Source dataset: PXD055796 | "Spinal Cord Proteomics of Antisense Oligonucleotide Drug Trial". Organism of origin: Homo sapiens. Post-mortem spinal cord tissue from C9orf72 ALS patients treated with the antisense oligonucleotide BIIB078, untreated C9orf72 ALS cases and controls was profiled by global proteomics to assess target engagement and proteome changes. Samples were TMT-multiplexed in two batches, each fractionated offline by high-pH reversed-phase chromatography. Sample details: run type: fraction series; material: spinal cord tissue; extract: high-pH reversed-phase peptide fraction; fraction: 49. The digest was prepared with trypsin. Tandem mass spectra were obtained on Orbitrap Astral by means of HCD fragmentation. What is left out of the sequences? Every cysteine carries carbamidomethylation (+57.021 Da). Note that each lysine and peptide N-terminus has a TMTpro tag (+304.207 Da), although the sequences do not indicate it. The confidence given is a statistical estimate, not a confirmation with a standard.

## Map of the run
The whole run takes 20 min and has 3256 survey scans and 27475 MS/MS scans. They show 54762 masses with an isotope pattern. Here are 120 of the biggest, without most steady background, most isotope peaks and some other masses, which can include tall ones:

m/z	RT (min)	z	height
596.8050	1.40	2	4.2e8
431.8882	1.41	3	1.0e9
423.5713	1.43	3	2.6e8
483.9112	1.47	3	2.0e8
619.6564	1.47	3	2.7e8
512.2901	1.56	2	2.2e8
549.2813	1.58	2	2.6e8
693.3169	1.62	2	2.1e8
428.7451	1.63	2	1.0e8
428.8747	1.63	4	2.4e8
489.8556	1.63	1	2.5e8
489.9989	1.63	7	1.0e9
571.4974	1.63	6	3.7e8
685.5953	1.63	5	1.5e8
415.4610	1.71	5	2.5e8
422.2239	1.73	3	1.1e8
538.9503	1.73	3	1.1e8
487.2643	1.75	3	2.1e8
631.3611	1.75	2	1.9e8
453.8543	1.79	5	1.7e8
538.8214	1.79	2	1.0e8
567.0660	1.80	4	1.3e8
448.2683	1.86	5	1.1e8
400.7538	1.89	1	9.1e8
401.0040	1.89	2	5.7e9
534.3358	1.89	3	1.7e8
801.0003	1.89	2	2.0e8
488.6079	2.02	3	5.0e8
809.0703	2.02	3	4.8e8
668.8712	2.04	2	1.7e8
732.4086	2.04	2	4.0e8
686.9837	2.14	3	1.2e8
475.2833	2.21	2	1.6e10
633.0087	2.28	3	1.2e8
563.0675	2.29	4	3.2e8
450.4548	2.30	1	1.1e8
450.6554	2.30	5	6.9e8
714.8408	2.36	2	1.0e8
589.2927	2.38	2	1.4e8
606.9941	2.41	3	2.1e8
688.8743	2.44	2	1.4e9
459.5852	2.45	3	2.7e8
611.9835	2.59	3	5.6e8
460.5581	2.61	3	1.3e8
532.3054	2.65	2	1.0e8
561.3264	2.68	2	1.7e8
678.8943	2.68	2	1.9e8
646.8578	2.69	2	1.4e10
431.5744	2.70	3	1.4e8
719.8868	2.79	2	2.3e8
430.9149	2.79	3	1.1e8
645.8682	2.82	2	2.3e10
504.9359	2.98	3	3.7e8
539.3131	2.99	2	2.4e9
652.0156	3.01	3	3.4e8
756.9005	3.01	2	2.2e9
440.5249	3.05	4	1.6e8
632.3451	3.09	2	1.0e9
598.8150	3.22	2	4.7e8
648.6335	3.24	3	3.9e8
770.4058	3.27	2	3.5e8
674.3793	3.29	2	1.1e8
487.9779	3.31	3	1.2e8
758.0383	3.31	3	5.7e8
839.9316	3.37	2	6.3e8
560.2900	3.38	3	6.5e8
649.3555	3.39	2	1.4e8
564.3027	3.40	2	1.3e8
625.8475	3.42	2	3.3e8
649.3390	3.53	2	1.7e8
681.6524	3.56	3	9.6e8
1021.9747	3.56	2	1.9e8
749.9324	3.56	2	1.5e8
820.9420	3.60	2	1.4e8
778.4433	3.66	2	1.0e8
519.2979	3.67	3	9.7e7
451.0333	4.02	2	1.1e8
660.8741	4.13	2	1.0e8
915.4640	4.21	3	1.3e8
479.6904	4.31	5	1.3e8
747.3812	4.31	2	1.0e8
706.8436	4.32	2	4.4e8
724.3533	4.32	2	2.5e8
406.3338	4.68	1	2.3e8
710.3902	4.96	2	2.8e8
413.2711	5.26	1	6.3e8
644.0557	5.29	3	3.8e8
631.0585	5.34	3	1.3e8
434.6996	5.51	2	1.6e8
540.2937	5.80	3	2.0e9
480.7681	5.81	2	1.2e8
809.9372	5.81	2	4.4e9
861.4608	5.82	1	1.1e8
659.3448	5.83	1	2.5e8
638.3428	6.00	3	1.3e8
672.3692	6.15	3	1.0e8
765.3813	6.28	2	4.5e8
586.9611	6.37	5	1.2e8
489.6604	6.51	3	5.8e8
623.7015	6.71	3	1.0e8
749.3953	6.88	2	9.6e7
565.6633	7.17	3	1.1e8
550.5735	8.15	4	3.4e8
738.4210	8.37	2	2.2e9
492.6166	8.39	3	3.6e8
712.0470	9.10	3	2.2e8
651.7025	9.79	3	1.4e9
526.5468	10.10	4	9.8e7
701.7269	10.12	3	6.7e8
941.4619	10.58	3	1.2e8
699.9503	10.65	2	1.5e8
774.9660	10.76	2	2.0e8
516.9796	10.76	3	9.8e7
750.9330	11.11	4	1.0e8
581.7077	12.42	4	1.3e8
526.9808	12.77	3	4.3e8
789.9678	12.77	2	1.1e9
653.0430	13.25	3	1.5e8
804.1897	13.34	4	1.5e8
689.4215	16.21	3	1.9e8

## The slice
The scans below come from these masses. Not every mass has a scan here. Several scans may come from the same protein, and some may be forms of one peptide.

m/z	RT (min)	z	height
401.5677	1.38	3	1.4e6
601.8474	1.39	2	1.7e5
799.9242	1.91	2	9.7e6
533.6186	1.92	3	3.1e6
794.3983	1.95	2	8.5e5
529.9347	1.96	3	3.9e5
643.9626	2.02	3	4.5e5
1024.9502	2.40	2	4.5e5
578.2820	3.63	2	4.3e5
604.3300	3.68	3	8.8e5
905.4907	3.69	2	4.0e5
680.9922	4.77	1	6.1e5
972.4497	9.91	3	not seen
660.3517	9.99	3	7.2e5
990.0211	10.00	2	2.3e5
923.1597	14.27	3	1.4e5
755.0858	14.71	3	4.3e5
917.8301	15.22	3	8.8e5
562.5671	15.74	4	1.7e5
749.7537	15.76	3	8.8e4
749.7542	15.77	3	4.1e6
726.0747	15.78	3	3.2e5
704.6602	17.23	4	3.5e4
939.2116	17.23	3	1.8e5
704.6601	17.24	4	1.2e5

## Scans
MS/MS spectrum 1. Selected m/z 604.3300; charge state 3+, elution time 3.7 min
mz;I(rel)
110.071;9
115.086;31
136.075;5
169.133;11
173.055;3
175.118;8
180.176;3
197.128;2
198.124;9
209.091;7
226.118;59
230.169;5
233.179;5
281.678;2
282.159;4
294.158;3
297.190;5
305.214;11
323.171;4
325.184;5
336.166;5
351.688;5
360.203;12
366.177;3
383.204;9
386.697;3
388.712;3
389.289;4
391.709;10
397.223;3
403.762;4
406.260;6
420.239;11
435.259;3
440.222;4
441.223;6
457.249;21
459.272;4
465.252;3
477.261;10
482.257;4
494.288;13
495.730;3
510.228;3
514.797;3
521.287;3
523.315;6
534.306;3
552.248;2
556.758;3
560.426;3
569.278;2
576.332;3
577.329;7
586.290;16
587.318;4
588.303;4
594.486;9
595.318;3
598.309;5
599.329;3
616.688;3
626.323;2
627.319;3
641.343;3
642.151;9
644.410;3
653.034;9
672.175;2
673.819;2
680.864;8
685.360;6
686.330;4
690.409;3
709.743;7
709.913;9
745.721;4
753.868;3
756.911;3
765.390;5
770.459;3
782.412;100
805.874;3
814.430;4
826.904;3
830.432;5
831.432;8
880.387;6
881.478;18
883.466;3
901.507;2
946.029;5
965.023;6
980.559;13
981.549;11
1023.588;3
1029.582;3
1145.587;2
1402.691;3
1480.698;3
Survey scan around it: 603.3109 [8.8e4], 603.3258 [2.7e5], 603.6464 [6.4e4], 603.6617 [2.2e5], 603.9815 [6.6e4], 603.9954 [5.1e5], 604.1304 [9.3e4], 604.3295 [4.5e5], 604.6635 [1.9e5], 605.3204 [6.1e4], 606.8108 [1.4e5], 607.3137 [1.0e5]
Sequence: DGQPQVVPVEGPQR at M+1
Confidence: 0.99
Ion assignments:
782.412 → y7
457.249 → y4
881.478 → y8
586.290 → y5
420.239 → b1
305.214 → cleaved tag
391.709 → y7 2+
477.261 → b2
383.204 → y3-NH3
175.118 → y1
831.432 → b5 isotope
577.329 → a3
685.360 → y6
325.184 → int(PQV)
765.390 → y7-NH3
830.432 → b5
440.222 → y4-NH3

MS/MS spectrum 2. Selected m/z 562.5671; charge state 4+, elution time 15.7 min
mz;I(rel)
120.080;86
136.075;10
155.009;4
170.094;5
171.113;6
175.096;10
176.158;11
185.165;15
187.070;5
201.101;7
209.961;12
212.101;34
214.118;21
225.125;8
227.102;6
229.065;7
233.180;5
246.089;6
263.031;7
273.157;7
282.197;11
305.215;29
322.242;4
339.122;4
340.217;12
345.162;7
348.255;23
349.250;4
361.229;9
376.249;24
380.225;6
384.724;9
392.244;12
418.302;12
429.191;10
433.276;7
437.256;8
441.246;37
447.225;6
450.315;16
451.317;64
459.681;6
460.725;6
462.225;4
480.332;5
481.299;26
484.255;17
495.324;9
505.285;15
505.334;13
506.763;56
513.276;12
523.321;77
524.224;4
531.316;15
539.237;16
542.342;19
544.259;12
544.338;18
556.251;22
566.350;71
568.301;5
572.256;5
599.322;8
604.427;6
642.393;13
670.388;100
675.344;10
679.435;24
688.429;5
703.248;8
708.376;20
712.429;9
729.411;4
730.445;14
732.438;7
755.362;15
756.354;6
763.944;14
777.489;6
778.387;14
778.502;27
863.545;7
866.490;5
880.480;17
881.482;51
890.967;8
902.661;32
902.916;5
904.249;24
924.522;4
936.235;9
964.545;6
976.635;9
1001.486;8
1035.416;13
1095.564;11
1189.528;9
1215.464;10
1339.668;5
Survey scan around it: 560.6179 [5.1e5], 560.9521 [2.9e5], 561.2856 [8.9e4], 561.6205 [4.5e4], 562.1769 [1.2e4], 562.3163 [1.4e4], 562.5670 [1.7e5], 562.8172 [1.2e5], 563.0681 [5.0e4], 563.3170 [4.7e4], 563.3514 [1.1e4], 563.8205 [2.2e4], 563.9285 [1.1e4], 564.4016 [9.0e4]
Sequence: AFFPNMVNMIVLDK
Confidence: 0.99
Ion assignments:
670.388 → b3
120.080 → imm. F
523.321 → b2
566.350 → y2
451.317 → y1
881.482 → b5
305.215 → cleaved tag
778.502 → y4
679.435 → y3
376.249 → b1
348.255 → a1
556.251 → int(PNMVN)
642.393 → a3
340.217 → y3 2+
495.324 → a2
1339.668 → b9-NH3

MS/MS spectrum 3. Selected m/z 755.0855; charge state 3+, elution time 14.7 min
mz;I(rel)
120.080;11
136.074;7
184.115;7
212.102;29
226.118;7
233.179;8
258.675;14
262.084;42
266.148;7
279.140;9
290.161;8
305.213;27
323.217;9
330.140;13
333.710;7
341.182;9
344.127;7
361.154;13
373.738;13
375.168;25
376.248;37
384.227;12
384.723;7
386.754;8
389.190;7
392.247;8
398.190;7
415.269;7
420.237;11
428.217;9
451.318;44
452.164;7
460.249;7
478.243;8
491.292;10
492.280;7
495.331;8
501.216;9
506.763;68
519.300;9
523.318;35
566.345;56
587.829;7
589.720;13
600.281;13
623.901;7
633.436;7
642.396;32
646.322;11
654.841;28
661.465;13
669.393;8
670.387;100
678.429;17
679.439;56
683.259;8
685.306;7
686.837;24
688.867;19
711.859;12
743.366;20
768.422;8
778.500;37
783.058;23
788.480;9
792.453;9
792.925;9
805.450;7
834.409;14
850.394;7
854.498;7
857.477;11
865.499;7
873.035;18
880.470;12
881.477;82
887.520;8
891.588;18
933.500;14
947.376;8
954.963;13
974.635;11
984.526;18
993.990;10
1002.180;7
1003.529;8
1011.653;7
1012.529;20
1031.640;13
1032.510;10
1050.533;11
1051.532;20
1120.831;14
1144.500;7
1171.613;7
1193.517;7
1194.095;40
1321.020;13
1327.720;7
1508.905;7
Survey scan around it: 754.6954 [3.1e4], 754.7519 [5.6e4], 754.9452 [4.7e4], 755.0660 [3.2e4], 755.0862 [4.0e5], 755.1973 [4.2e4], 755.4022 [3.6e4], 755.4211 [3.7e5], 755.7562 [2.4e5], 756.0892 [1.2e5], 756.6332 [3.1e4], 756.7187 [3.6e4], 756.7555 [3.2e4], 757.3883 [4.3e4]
Against scan 2, this peptide measures about 16.00 Da heavier. Recurring here: scan 2's b1, b2, b3, b5, y1, y2, y3 and y4.
Sequence: AFFPNMVNM[+15.9949]IVLDK
Confidence: 0.99
Ion assignments:
670.387 → b3
881.477 → b5
679.439 → y3
566.345 → y2
451.318 → y1
376.248 → b1
778.500 → y4
523.318 → b2
642.396 → a3
305.213 → cleaved tag
375.168 → int(NM[+15.9949]I)
1012.529 → b6
984.526 → a6
891.588 → y5
361.154 → int(VNM[+15.9949])
120.080 → imm. F
495.331 → a2

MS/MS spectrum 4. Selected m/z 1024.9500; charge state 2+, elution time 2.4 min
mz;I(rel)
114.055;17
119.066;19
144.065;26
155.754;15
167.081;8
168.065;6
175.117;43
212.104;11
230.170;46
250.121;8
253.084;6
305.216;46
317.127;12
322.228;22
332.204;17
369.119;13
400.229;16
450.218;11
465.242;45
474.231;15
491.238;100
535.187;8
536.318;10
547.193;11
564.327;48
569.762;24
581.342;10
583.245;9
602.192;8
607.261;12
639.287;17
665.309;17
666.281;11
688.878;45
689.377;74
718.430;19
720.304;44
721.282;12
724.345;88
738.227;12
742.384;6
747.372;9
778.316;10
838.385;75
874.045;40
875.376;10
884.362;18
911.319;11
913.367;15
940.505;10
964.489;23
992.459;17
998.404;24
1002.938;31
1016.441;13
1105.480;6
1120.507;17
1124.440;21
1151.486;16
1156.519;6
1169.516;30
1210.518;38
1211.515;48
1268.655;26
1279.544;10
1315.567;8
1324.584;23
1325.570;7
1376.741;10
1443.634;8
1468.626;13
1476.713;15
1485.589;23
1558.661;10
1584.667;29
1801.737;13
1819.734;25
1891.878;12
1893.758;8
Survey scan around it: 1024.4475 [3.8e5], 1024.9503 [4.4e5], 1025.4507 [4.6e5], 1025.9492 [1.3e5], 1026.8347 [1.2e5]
Sequence: CVCNPGYTGEDCGVR at M+1
Confidence: 0.80
Ion assignments:
491.238 → y4
724.345 → b3
838.385 → b4
1211.515 → y11 isotope
305.216 → cleaved tag
465.242 → b1
175.117 → y1
1210.518 → y11
1324.584 → y12
992.459 → b6
317.127 → int(CGV)
875.376 → y8-H2O
536.318 → a2

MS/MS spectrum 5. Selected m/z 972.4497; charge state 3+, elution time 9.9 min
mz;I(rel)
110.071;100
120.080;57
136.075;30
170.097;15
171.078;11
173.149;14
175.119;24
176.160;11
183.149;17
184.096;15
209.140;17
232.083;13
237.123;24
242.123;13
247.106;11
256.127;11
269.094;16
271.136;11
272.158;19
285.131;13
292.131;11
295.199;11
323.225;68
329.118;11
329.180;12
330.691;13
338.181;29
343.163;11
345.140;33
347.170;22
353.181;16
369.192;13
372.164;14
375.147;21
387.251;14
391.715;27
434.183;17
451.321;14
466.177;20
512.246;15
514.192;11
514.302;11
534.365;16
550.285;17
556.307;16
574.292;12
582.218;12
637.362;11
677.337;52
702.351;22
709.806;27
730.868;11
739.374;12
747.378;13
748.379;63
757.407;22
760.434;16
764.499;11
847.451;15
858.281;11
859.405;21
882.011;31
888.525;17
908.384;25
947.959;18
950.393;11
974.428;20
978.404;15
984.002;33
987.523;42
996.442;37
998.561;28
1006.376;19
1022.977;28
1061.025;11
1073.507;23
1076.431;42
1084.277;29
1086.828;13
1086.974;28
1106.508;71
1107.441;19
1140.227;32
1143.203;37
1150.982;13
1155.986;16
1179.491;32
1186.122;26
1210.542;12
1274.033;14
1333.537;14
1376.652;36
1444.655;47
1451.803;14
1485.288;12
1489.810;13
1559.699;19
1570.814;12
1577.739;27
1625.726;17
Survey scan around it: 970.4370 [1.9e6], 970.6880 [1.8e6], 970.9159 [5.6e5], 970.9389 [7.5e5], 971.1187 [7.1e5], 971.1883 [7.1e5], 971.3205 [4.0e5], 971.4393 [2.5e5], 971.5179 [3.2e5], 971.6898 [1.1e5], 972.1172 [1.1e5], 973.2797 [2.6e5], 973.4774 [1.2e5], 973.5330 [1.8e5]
Sequence: AGDEAVFAQYDSFHVDSAAEYYR
Confidence: 0.99
Ion assignments:
110.071 → imm. H
748.379 → b5
120.080 → imm. F
677.337 → b4
1444.655 → y12
345.140 → int(DSAA)
136.075 → imm. Y
338.181 → y2
175.119 → y1
1073.507 → y9
347.170 → int(FAQ)
859.405 → y7
974.428 → y8
1559.699 → y13
847.451 → b6
1210.542 → y10

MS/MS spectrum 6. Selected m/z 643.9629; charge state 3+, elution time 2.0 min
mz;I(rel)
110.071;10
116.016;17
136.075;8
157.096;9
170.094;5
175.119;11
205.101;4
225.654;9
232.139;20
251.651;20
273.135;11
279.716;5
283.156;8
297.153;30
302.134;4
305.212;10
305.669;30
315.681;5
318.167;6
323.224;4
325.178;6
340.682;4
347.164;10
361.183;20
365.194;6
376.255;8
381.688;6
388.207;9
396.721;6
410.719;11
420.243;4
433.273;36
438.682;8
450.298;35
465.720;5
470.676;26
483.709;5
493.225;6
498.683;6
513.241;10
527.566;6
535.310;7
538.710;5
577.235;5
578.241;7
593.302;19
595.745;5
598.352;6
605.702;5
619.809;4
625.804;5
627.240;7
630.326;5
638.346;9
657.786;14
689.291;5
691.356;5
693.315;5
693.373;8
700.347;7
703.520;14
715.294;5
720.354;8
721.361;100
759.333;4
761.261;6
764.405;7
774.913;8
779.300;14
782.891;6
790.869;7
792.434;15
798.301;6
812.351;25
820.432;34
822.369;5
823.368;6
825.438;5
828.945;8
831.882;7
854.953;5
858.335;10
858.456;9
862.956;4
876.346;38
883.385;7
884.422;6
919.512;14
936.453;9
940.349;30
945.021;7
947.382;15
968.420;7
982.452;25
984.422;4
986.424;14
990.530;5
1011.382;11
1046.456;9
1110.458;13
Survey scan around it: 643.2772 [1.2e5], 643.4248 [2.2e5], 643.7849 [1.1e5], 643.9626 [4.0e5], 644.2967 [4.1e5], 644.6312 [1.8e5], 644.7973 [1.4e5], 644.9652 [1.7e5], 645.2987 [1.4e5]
Sequence: AGCQVVAPSDM[+15.9949]M[+15.9949]DGR
Confidence: 0.99
Ion assignments:
721.361 → b4
876.346 → y8-CH4SO
433.273 → b2
820.432 → b5
940.349 → y8
470.676 → y8 2+
232.139 → y2
593.302 → b3
947.382 → y9-CH4SO
792.434 → a5
919.512 → b6
779.300 → y7-CH4SO
1110.458 → y10
175.119 → y1
1011.382 → y9
305.212 → cleaved tag
347.164 → y3
1046.456 → y10-CH4SO
376.255 → b1
438.682 → y8-CH4SO 2+
577.235 → y5-CH4SO
990.530 → b7

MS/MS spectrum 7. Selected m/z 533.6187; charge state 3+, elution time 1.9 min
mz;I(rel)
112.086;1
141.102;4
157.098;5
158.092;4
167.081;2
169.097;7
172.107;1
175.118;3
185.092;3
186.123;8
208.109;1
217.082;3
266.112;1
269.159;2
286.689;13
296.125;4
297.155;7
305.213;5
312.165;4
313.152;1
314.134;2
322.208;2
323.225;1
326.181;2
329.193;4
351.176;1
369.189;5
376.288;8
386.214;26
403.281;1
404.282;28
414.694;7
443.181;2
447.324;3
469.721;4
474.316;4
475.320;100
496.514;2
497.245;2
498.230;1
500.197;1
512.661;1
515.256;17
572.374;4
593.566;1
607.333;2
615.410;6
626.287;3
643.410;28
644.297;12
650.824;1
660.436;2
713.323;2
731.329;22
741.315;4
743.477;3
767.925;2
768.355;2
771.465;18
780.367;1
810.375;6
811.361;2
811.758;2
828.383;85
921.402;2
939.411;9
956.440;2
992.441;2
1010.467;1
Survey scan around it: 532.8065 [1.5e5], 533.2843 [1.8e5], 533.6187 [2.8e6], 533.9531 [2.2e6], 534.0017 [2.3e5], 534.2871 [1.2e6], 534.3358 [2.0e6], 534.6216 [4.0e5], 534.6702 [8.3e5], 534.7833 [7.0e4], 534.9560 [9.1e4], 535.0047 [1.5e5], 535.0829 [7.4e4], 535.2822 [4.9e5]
Sequence: VAPAQPSEEGPGR
Confidence: 0.99
Ion assignments:
475.320 → b2
828.383 → y8
404.282 → b1
643.410 → b4
386.214 → y4
731.329 → y7
771.465 → b5
515.256 → y5
644.297 → y6
939.411 → y9-NH3
376.288 → a1
297.155 → int(PAQ)
414.694 → y8 2+
169.097 → int(AP)
810.375 → y8-H2O
615.410 → a4
369.189 → y4-NH3
305.213 → cleaved tag
157.098 → int(PS-CO)
141.102 → int(AP-CO)
312.165 → y3-NH3
296.125 → int(PSE-H2O)
329.193 → y3
158.092 → y1-NH3
469.721 → y9-H2O 2+
572.374 → b3
185.092 → int(PS)
447.324 → a2
626.287 → y6-H2O
175.118 → y1
217.082 → int(SE)
167.081 → int(PS-H2O)
713.323 → y7-H2O
811.361 → y8-NH3
956.440 → y9
497.245 → y5-H2O
314.134 → int(PSE)
500.197 → int(PSEEG)
112.086 → imm. R-NH3
313.152 → int(QPS)
498.230 → y5-NH3

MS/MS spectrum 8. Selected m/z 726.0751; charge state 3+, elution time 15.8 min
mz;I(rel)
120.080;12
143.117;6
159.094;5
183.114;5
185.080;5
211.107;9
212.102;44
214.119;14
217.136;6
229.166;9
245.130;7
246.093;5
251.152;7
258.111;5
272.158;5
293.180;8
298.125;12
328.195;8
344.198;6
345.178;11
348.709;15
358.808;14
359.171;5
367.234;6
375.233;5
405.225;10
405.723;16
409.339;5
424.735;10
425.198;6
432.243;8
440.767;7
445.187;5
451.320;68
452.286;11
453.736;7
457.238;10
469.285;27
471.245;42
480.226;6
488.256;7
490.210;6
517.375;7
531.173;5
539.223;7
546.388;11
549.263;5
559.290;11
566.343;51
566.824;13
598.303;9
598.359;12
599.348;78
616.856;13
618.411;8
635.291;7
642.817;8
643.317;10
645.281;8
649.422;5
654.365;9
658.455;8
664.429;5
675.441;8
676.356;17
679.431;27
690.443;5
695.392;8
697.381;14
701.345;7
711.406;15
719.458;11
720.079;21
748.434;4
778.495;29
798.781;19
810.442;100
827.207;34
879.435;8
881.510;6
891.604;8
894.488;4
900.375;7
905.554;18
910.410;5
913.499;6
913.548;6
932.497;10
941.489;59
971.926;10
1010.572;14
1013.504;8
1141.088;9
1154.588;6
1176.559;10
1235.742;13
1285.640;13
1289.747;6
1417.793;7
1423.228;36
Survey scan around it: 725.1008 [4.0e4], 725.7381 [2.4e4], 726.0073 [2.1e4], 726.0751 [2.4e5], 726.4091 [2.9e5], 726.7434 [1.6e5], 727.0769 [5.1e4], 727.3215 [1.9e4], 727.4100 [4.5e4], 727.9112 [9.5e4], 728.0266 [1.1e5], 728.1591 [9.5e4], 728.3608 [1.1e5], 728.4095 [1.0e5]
Compared with scan 2, this peptide measures about 71.04 Da lighter. The peaks in common include scan 2's y1, y2, y3 and y4. Moved by the same mass: that scan's b2 to 452.286 (b1 here), b3 to 599.348 (b2 here), b5 to 810.442 (b4 here).
Sequence: FFPNMVNMIVLDK
Confidence: 0.99
Ion assignments:
810.442 → b4
599.348 → b2
451.320 → y1
941.489 → b5
566.343 → y2
778.495 → y4
679.431 → y3
720.079 → precursor-H2O 3+
1235.742 → y8
1285.640 → b8
120.080 → imm. F
452.286 → b1
490.210 → int(FPNM)
344.198 → int(MIV)
1154.588 → b7
359.171 → int(FPN)

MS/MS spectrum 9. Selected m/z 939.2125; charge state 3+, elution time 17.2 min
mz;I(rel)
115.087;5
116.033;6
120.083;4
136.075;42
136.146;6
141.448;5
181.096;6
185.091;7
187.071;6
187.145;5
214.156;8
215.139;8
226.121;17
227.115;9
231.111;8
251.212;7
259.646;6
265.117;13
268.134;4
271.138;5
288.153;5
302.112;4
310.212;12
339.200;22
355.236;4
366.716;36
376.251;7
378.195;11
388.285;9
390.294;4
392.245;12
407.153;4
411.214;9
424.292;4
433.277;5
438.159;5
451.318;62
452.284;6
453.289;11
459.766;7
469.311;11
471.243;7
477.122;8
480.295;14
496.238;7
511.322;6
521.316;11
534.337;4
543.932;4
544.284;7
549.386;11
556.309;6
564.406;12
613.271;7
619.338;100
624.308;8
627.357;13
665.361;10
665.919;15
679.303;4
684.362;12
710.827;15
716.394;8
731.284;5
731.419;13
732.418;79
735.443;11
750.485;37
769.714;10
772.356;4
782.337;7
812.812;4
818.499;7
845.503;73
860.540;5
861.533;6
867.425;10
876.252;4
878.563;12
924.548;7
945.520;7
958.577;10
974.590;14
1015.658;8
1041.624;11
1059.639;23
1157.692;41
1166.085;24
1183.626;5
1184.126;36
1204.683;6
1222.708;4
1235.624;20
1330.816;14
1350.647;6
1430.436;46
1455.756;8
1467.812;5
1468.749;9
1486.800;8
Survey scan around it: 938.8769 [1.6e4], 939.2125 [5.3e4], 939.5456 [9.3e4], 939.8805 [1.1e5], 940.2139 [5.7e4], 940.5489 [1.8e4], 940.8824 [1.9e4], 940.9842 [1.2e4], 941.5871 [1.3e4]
Sequence: AGADIIITYYTPQLLQWLK
Confidence: 0.99
Ion assignments:
619.338 → b4
732.418 → b5
845.503 → b6
451.318 → y1
136.075 → imm. Y
750.485 → y3
1059.639 → b8
339.200 → int(PQL)
974.590 → y5-NH3
564.406 → y2
1041.624 → b8-H2O
958.577 → b7
1486.800 → b11
376.251 → b1
452.284 → int(PQLL)
1204.683 → b9-H2O
433.277 → b2
355.236 → int(QLL)
1222.708 → b9

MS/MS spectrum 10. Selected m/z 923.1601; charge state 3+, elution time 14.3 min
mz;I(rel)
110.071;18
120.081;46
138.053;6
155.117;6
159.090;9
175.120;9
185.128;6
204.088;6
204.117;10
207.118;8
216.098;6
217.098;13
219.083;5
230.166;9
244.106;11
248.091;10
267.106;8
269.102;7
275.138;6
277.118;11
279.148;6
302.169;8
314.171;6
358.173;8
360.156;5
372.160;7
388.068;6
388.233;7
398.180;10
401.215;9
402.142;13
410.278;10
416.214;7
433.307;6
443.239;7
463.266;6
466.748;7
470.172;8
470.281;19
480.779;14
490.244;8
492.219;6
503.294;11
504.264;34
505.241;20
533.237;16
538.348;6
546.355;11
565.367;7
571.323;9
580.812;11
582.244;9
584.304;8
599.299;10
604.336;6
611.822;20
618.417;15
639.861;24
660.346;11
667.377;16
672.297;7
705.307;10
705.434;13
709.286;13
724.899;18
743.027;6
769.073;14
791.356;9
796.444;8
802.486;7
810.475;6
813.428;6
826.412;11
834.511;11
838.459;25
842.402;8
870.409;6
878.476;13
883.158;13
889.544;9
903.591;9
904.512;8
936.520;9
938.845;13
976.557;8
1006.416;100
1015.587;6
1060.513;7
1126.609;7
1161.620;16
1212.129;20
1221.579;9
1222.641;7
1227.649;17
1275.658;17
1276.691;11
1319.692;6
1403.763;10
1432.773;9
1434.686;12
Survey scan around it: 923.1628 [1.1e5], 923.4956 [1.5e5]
Sequence: LQAM[+15.9949]WGQSLLPPVSTSFTTGGLR
Confidence: 0.90
Ion assignments:
120.081 → imm. F
611.822 → y12 2+
505.241 → y10-NH3 2+
503.294 → y5
546.355 → b2
660.346 → y13 2+
175.120 → y1
1432.773 → y14
159.090 → imm. W
604.336 → y6
1319.692 → y13

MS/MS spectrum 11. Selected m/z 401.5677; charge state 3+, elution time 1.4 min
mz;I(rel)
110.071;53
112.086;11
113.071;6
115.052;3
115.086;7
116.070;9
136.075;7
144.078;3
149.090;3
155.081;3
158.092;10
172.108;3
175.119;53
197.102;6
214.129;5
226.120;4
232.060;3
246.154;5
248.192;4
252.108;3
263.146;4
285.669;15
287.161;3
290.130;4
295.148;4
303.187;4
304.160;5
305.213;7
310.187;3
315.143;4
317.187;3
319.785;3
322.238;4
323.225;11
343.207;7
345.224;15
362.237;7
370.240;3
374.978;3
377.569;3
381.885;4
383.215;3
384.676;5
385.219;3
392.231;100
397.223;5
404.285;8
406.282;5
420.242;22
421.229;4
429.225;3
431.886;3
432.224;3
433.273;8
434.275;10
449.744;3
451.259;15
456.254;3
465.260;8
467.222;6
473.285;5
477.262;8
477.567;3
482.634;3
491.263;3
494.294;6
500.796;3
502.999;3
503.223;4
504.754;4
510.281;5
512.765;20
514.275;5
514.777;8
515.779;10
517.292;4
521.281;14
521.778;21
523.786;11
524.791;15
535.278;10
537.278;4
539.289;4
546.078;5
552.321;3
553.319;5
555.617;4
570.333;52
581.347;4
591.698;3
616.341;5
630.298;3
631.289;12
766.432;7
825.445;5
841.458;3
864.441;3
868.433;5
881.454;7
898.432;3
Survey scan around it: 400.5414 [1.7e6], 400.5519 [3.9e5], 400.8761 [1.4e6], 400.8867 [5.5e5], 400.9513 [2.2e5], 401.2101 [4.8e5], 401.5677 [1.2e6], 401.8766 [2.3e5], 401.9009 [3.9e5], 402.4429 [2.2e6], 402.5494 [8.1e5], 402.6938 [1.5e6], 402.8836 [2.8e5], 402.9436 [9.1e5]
Sequence: DGRPQAVR
Confidence: 0.99
Ion assignments:
392.231 → y7 2+
175.119 → y1
570.333 → y5
420.242 → b1
345.224 → y3
285.669 → y5 2+
112.086 → imm. R-NH3
158.092 → y1-NH3
477.262 → b2
465.260 → b6 2+
766.432 → y7-NH3
305.213 → cleaved tag
553.319 → y5-NH3
473.285 → y4
616.341 → b3-NH3
421.229 → b5-NH3 2+
456.254 → y4-NH3
841.458 → b5-NH3
317.187 → b3 2+

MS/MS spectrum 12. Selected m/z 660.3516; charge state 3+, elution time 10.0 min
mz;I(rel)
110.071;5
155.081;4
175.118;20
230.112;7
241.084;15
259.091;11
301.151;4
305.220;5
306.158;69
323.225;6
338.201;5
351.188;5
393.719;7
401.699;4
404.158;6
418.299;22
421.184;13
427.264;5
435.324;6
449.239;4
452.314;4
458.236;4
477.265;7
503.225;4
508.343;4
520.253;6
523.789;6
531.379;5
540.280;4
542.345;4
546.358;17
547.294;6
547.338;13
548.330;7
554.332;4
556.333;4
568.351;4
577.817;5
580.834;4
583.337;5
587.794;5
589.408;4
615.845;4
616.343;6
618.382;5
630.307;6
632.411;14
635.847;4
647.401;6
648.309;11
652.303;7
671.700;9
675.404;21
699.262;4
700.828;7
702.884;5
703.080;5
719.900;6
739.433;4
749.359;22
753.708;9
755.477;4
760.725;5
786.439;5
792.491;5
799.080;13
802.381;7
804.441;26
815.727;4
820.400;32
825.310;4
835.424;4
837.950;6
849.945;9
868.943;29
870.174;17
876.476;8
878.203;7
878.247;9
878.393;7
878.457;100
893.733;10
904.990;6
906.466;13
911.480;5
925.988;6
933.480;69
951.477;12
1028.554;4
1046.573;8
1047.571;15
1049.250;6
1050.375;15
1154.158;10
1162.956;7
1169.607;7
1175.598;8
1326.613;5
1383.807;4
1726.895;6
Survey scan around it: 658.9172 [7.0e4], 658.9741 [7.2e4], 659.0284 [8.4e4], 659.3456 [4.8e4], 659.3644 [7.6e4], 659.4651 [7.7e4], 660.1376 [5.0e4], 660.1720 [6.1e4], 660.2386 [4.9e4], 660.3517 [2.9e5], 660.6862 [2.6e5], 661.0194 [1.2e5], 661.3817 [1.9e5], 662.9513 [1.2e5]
Sequence: LQEEELLATQVDMR
Confidence: 0.99
Ion assignments:
933.480 → b5
306.158 → y2
820.400 → y7
804.441 → b4
418.299 → b1
749.359 → y6
675.404 → b3
175.118 → y1
546.358 → b2
421.184 → y3
648.309 → y5
1046.573 → b6
1175.598 → y10
802.381 → y7-H2O
647.401 → a3
520.253 → y4
630.307 → y5-H2O
523.789 → y9 2+
404.158 → y3-NH3
786.439 → b4-H2O
301.151 → int(ATQ)
1028.554 → b6-H2O
503.225 → y4-NH3
458.236 → y8-H2O 2+
401.699 → y7-H2O 2+

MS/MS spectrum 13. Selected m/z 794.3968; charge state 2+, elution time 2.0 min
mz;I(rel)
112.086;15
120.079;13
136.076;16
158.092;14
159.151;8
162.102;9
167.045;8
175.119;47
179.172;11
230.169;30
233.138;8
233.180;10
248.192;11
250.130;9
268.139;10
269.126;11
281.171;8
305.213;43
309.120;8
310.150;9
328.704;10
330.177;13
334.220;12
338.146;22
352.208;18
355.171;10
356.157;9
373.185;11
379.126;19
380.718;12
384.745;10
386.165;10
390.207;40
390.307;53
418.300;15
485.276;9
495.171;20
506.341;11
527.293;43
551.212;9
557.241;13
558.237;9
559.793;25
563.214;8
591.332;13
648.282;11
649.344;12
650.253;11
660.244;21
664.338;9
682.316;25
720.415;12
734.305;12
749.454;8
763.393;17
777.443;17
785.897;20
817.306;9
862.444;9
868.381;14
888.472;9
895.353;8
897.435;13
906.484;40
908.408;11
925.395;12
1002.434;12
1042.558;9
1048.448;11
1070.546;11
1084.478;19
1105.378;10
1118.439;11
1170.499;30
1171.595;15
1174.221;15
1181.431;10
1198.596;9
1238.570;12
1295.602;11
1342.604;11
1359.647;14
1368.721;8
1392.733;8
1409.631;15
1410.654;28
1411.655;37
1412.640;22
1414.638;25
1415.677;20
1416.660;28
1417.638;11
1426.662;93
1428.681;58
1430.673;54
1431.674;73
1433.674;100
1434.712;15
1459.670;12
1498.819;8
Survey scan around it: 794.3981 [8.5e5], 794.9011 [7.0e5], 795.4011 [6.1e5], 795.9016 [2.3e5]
Sequence: LSNTGEYESQR
Confidence: 0.99
Ion assignments:
390.307 → a1
175.119 → y1
305.213 → cleaved tag
906.484 → b6
390.207 → y3
1170.499 → y10
682.316 → y5
785.897 → precursor-NH3 2+
777.443 → b5
136.076 → imm. Y
112.086 → imm. R-NH3
418.300 → b1
158.092 → y1-NH3
868.381 → y7
720.415 → b4
373.185 → y3-NH3
888.472 → b6-H2O
1198.596 → b8

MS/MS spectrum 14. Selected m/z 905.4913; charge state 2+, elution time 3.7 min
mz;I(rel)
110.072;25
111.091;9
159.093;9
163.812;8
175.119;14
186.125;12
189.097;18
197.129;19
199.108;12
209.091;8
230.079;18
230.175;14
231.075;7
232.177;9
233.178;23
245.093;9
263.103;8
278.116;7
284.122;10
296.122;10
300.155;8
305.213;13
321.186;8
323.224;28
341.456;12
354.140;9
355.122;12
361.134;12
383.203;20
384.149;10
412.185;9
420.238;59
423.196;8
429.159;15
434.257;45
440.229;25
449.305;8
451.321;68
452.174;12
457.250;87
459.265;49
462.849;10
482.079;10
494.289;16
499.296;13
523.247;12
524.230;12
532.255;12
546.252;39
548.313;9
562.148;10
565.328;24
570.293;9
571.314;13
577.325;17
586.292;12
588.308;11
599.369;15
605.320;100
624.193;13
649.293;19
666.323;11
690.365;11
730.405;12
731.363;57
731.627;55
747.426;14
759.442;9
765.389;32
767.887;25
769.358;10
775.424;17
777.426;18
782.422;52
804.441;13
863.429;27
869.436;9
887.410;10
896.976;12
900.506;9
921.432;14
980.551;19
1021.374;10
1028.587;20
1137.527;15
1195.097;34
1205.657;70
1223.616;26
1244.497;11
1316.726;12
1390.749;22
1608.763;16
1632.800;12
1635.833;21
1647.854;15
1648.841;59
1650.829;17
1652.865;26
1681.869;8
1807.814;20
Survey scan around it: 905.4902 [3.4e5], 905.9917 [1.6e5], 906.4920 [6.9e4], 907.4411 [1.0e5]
Sequence: DGQPQVVPVEGPQR
Confidence: 0.99
Ion assignments:
605.320 → b3
457.250 → y4
1205.657 → y11
420.238 → b1
782.422 → y7
765.389 → y7-NH3
440.229 → y4-NH3
1390.749 → y13
383.203 → y3-NH3
980.551 → y9
577.325 → a3
175.119 → y1
305.213 → cleaved tag
586.292 → y5
896.976 → precursor-NH3 2+
284.122 → int(EGP)

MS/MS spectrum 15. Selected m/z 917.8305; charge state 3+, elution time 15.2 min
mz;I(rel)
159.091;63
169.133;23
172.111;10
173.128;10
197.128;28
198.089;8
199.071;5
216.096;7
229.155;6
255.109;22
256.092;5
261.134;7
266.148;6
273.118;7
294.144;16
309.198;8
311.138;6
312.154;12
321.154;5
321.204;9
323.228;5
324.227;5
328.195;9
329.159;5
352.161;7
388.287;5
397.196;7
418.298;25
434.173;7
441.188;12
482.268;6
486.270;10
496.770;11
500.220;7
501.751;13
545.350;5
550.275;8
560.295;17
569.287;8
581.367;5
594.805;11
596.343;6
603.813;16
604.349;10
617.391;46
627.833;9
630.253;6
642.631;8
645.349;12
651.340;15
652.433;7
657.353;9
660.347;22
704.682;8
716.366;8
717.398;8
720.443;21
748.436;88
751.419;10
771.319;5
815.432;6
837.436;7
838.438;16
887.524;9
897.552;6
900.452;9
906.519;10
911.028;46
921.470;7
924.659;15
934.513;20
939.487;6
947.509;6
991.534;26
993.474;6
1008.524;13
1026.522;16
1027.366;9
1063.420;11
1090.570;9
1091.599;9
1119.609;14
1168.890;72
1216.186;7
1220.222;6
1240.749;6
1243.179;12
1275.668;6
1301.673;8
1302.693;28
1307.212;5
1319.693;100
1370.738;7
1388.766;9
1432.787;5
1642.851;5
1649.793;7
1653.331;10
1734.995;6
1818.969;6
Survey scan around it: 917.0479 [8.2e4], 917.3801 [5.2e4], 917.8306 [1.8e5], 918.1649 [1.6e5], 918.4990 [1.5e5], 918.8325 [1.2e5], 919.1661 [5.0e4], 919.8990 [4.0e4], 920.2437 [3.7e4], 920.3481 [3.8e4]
Sequence: LQAMWGQSLLPPVSTSFTTGGLR
Confidence: 0.99
Ion assignments:
1319.693 → b9
748.436 → b4
159.091 → imm. W
617.391 → b3
197.128 → int(PV)
1302.693 → b9-NH3
991.534 → b6
418.298 → b1
169.133 → int(PV-CO)
255.109 → int(GQS-H2O)
660.347 → y13 2+
720.443 → a4
934.513 → b5
838.438 → y8
1026.522 → y10
651.340 → y13-H2O 2+
1119.609 → b7
1008.524 → y10-H2O
906.519 → a5
751.419 → y7
604.349 → y6
486.270 → y5-NH3
328.195 → y3-NH3
1091.599 → a7
198.089 → int(QS-H2O)
1301.673 → y13-H2O
216.096 → int(QS)
273.118 → int(GQS)
921.470 → y9-H2O
939.487 → y9
324.227 → int(LLP)
1432.787 → b10

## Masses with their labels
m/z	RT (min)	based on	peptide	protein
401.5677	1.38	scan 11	DGRPQAVR	TNXB
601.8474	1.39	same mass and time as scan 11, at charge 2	DGRPQAVR	TNXB
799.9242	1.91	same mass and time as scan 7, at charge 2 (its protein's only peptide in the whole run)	VAPAQPSEEGPGR	EIF4B (rests on one peptide)
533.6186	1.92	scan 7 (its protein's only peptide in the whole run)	VAPAQPSEEGPGR	EIF4B (rests on one peptide)
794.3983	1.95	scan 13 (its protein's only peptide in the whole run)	LSNTGEYESQR	PNKD (rests on one peptide)
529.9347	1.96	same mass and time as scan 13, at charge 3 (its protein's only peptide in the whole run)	LSNTGEYESQR	PNKD (rests on one peptide)
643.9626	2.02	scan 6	AGCQVVAPSDM[+15.9949]M[+15.9949]DGR	ALAD
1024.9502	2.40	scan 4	CVCNPGYTGEDCGVR at M+1 (uncertain)	TNXB, if the peptide is right
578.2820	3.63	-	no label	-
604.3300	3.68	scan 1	DGQPQVVPVEGPQR at M+1	TNXB
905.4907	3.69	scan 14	DGQPQVVPVEGPQR	TNXB
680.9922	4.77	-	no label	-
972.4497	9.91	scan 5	AGDEAVFAQYDSFHVDSAAEYYR	TNXB
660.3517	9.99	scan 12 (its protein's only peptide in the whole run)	LQEEELLATQVDMR	CCDC50 (rests on one peptide)
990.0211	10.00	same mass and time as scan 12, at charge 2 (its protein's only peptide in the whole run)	LQEEELLATQVDMR	CCDC50 (rests on one peptide)
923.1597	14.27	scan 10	LQAM[+15.9949]WGQSLLPPVSTSFTTGGLR	TNXB
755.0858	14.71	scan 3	AFFPNMVNM[+15.9949]IVLDK	PADI2
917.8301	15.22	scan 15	LQAMWGQSLLPPVSTSFTTGGLR	TNXB
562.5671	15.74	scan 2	AFFPNMVNMIVLDK	PADI2
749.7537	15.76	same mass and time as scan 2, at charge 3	AFFPNMVNMIVLDK	PADI2
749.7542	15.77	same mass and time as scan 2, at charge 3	AFFPNMVNMIVLDK	PADI2
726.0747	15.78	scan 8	FFPNMVNMIVLDK	PADI2
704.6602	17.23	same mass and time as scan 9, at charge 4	AGADIIITYYTPQLLQWLK	ALAD
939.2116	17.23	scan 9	AGADIIITYYTPQLLQWLK	ALAD
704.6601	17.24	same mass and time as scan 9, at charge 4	AGADIIITYYTPQLLQWLK	ALAD

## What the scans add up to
- Scans 1, 5, 10, 11, 14 and 15: 4 peptides of Tenascin-X (TNXB, P22105). These scans cover residues 1100-1113, 2560-2567, 4001-4023 and 4124-4146 of its 4244 residues. Scan 4 may belong here too.
- Scans 2, 3 and 8: 2 peptides of Protein-arginine deiminase type-2 (PADI2, Q9Y2J8). These scans cover residues 583-596 of its 665 residues.
- Scans 6 and 9: 2 peptides of Delta-aminolevulinic acid dehydratase (ALAD, P13716). These scans cover residues 160-174 and 310-328 of its 330 residues.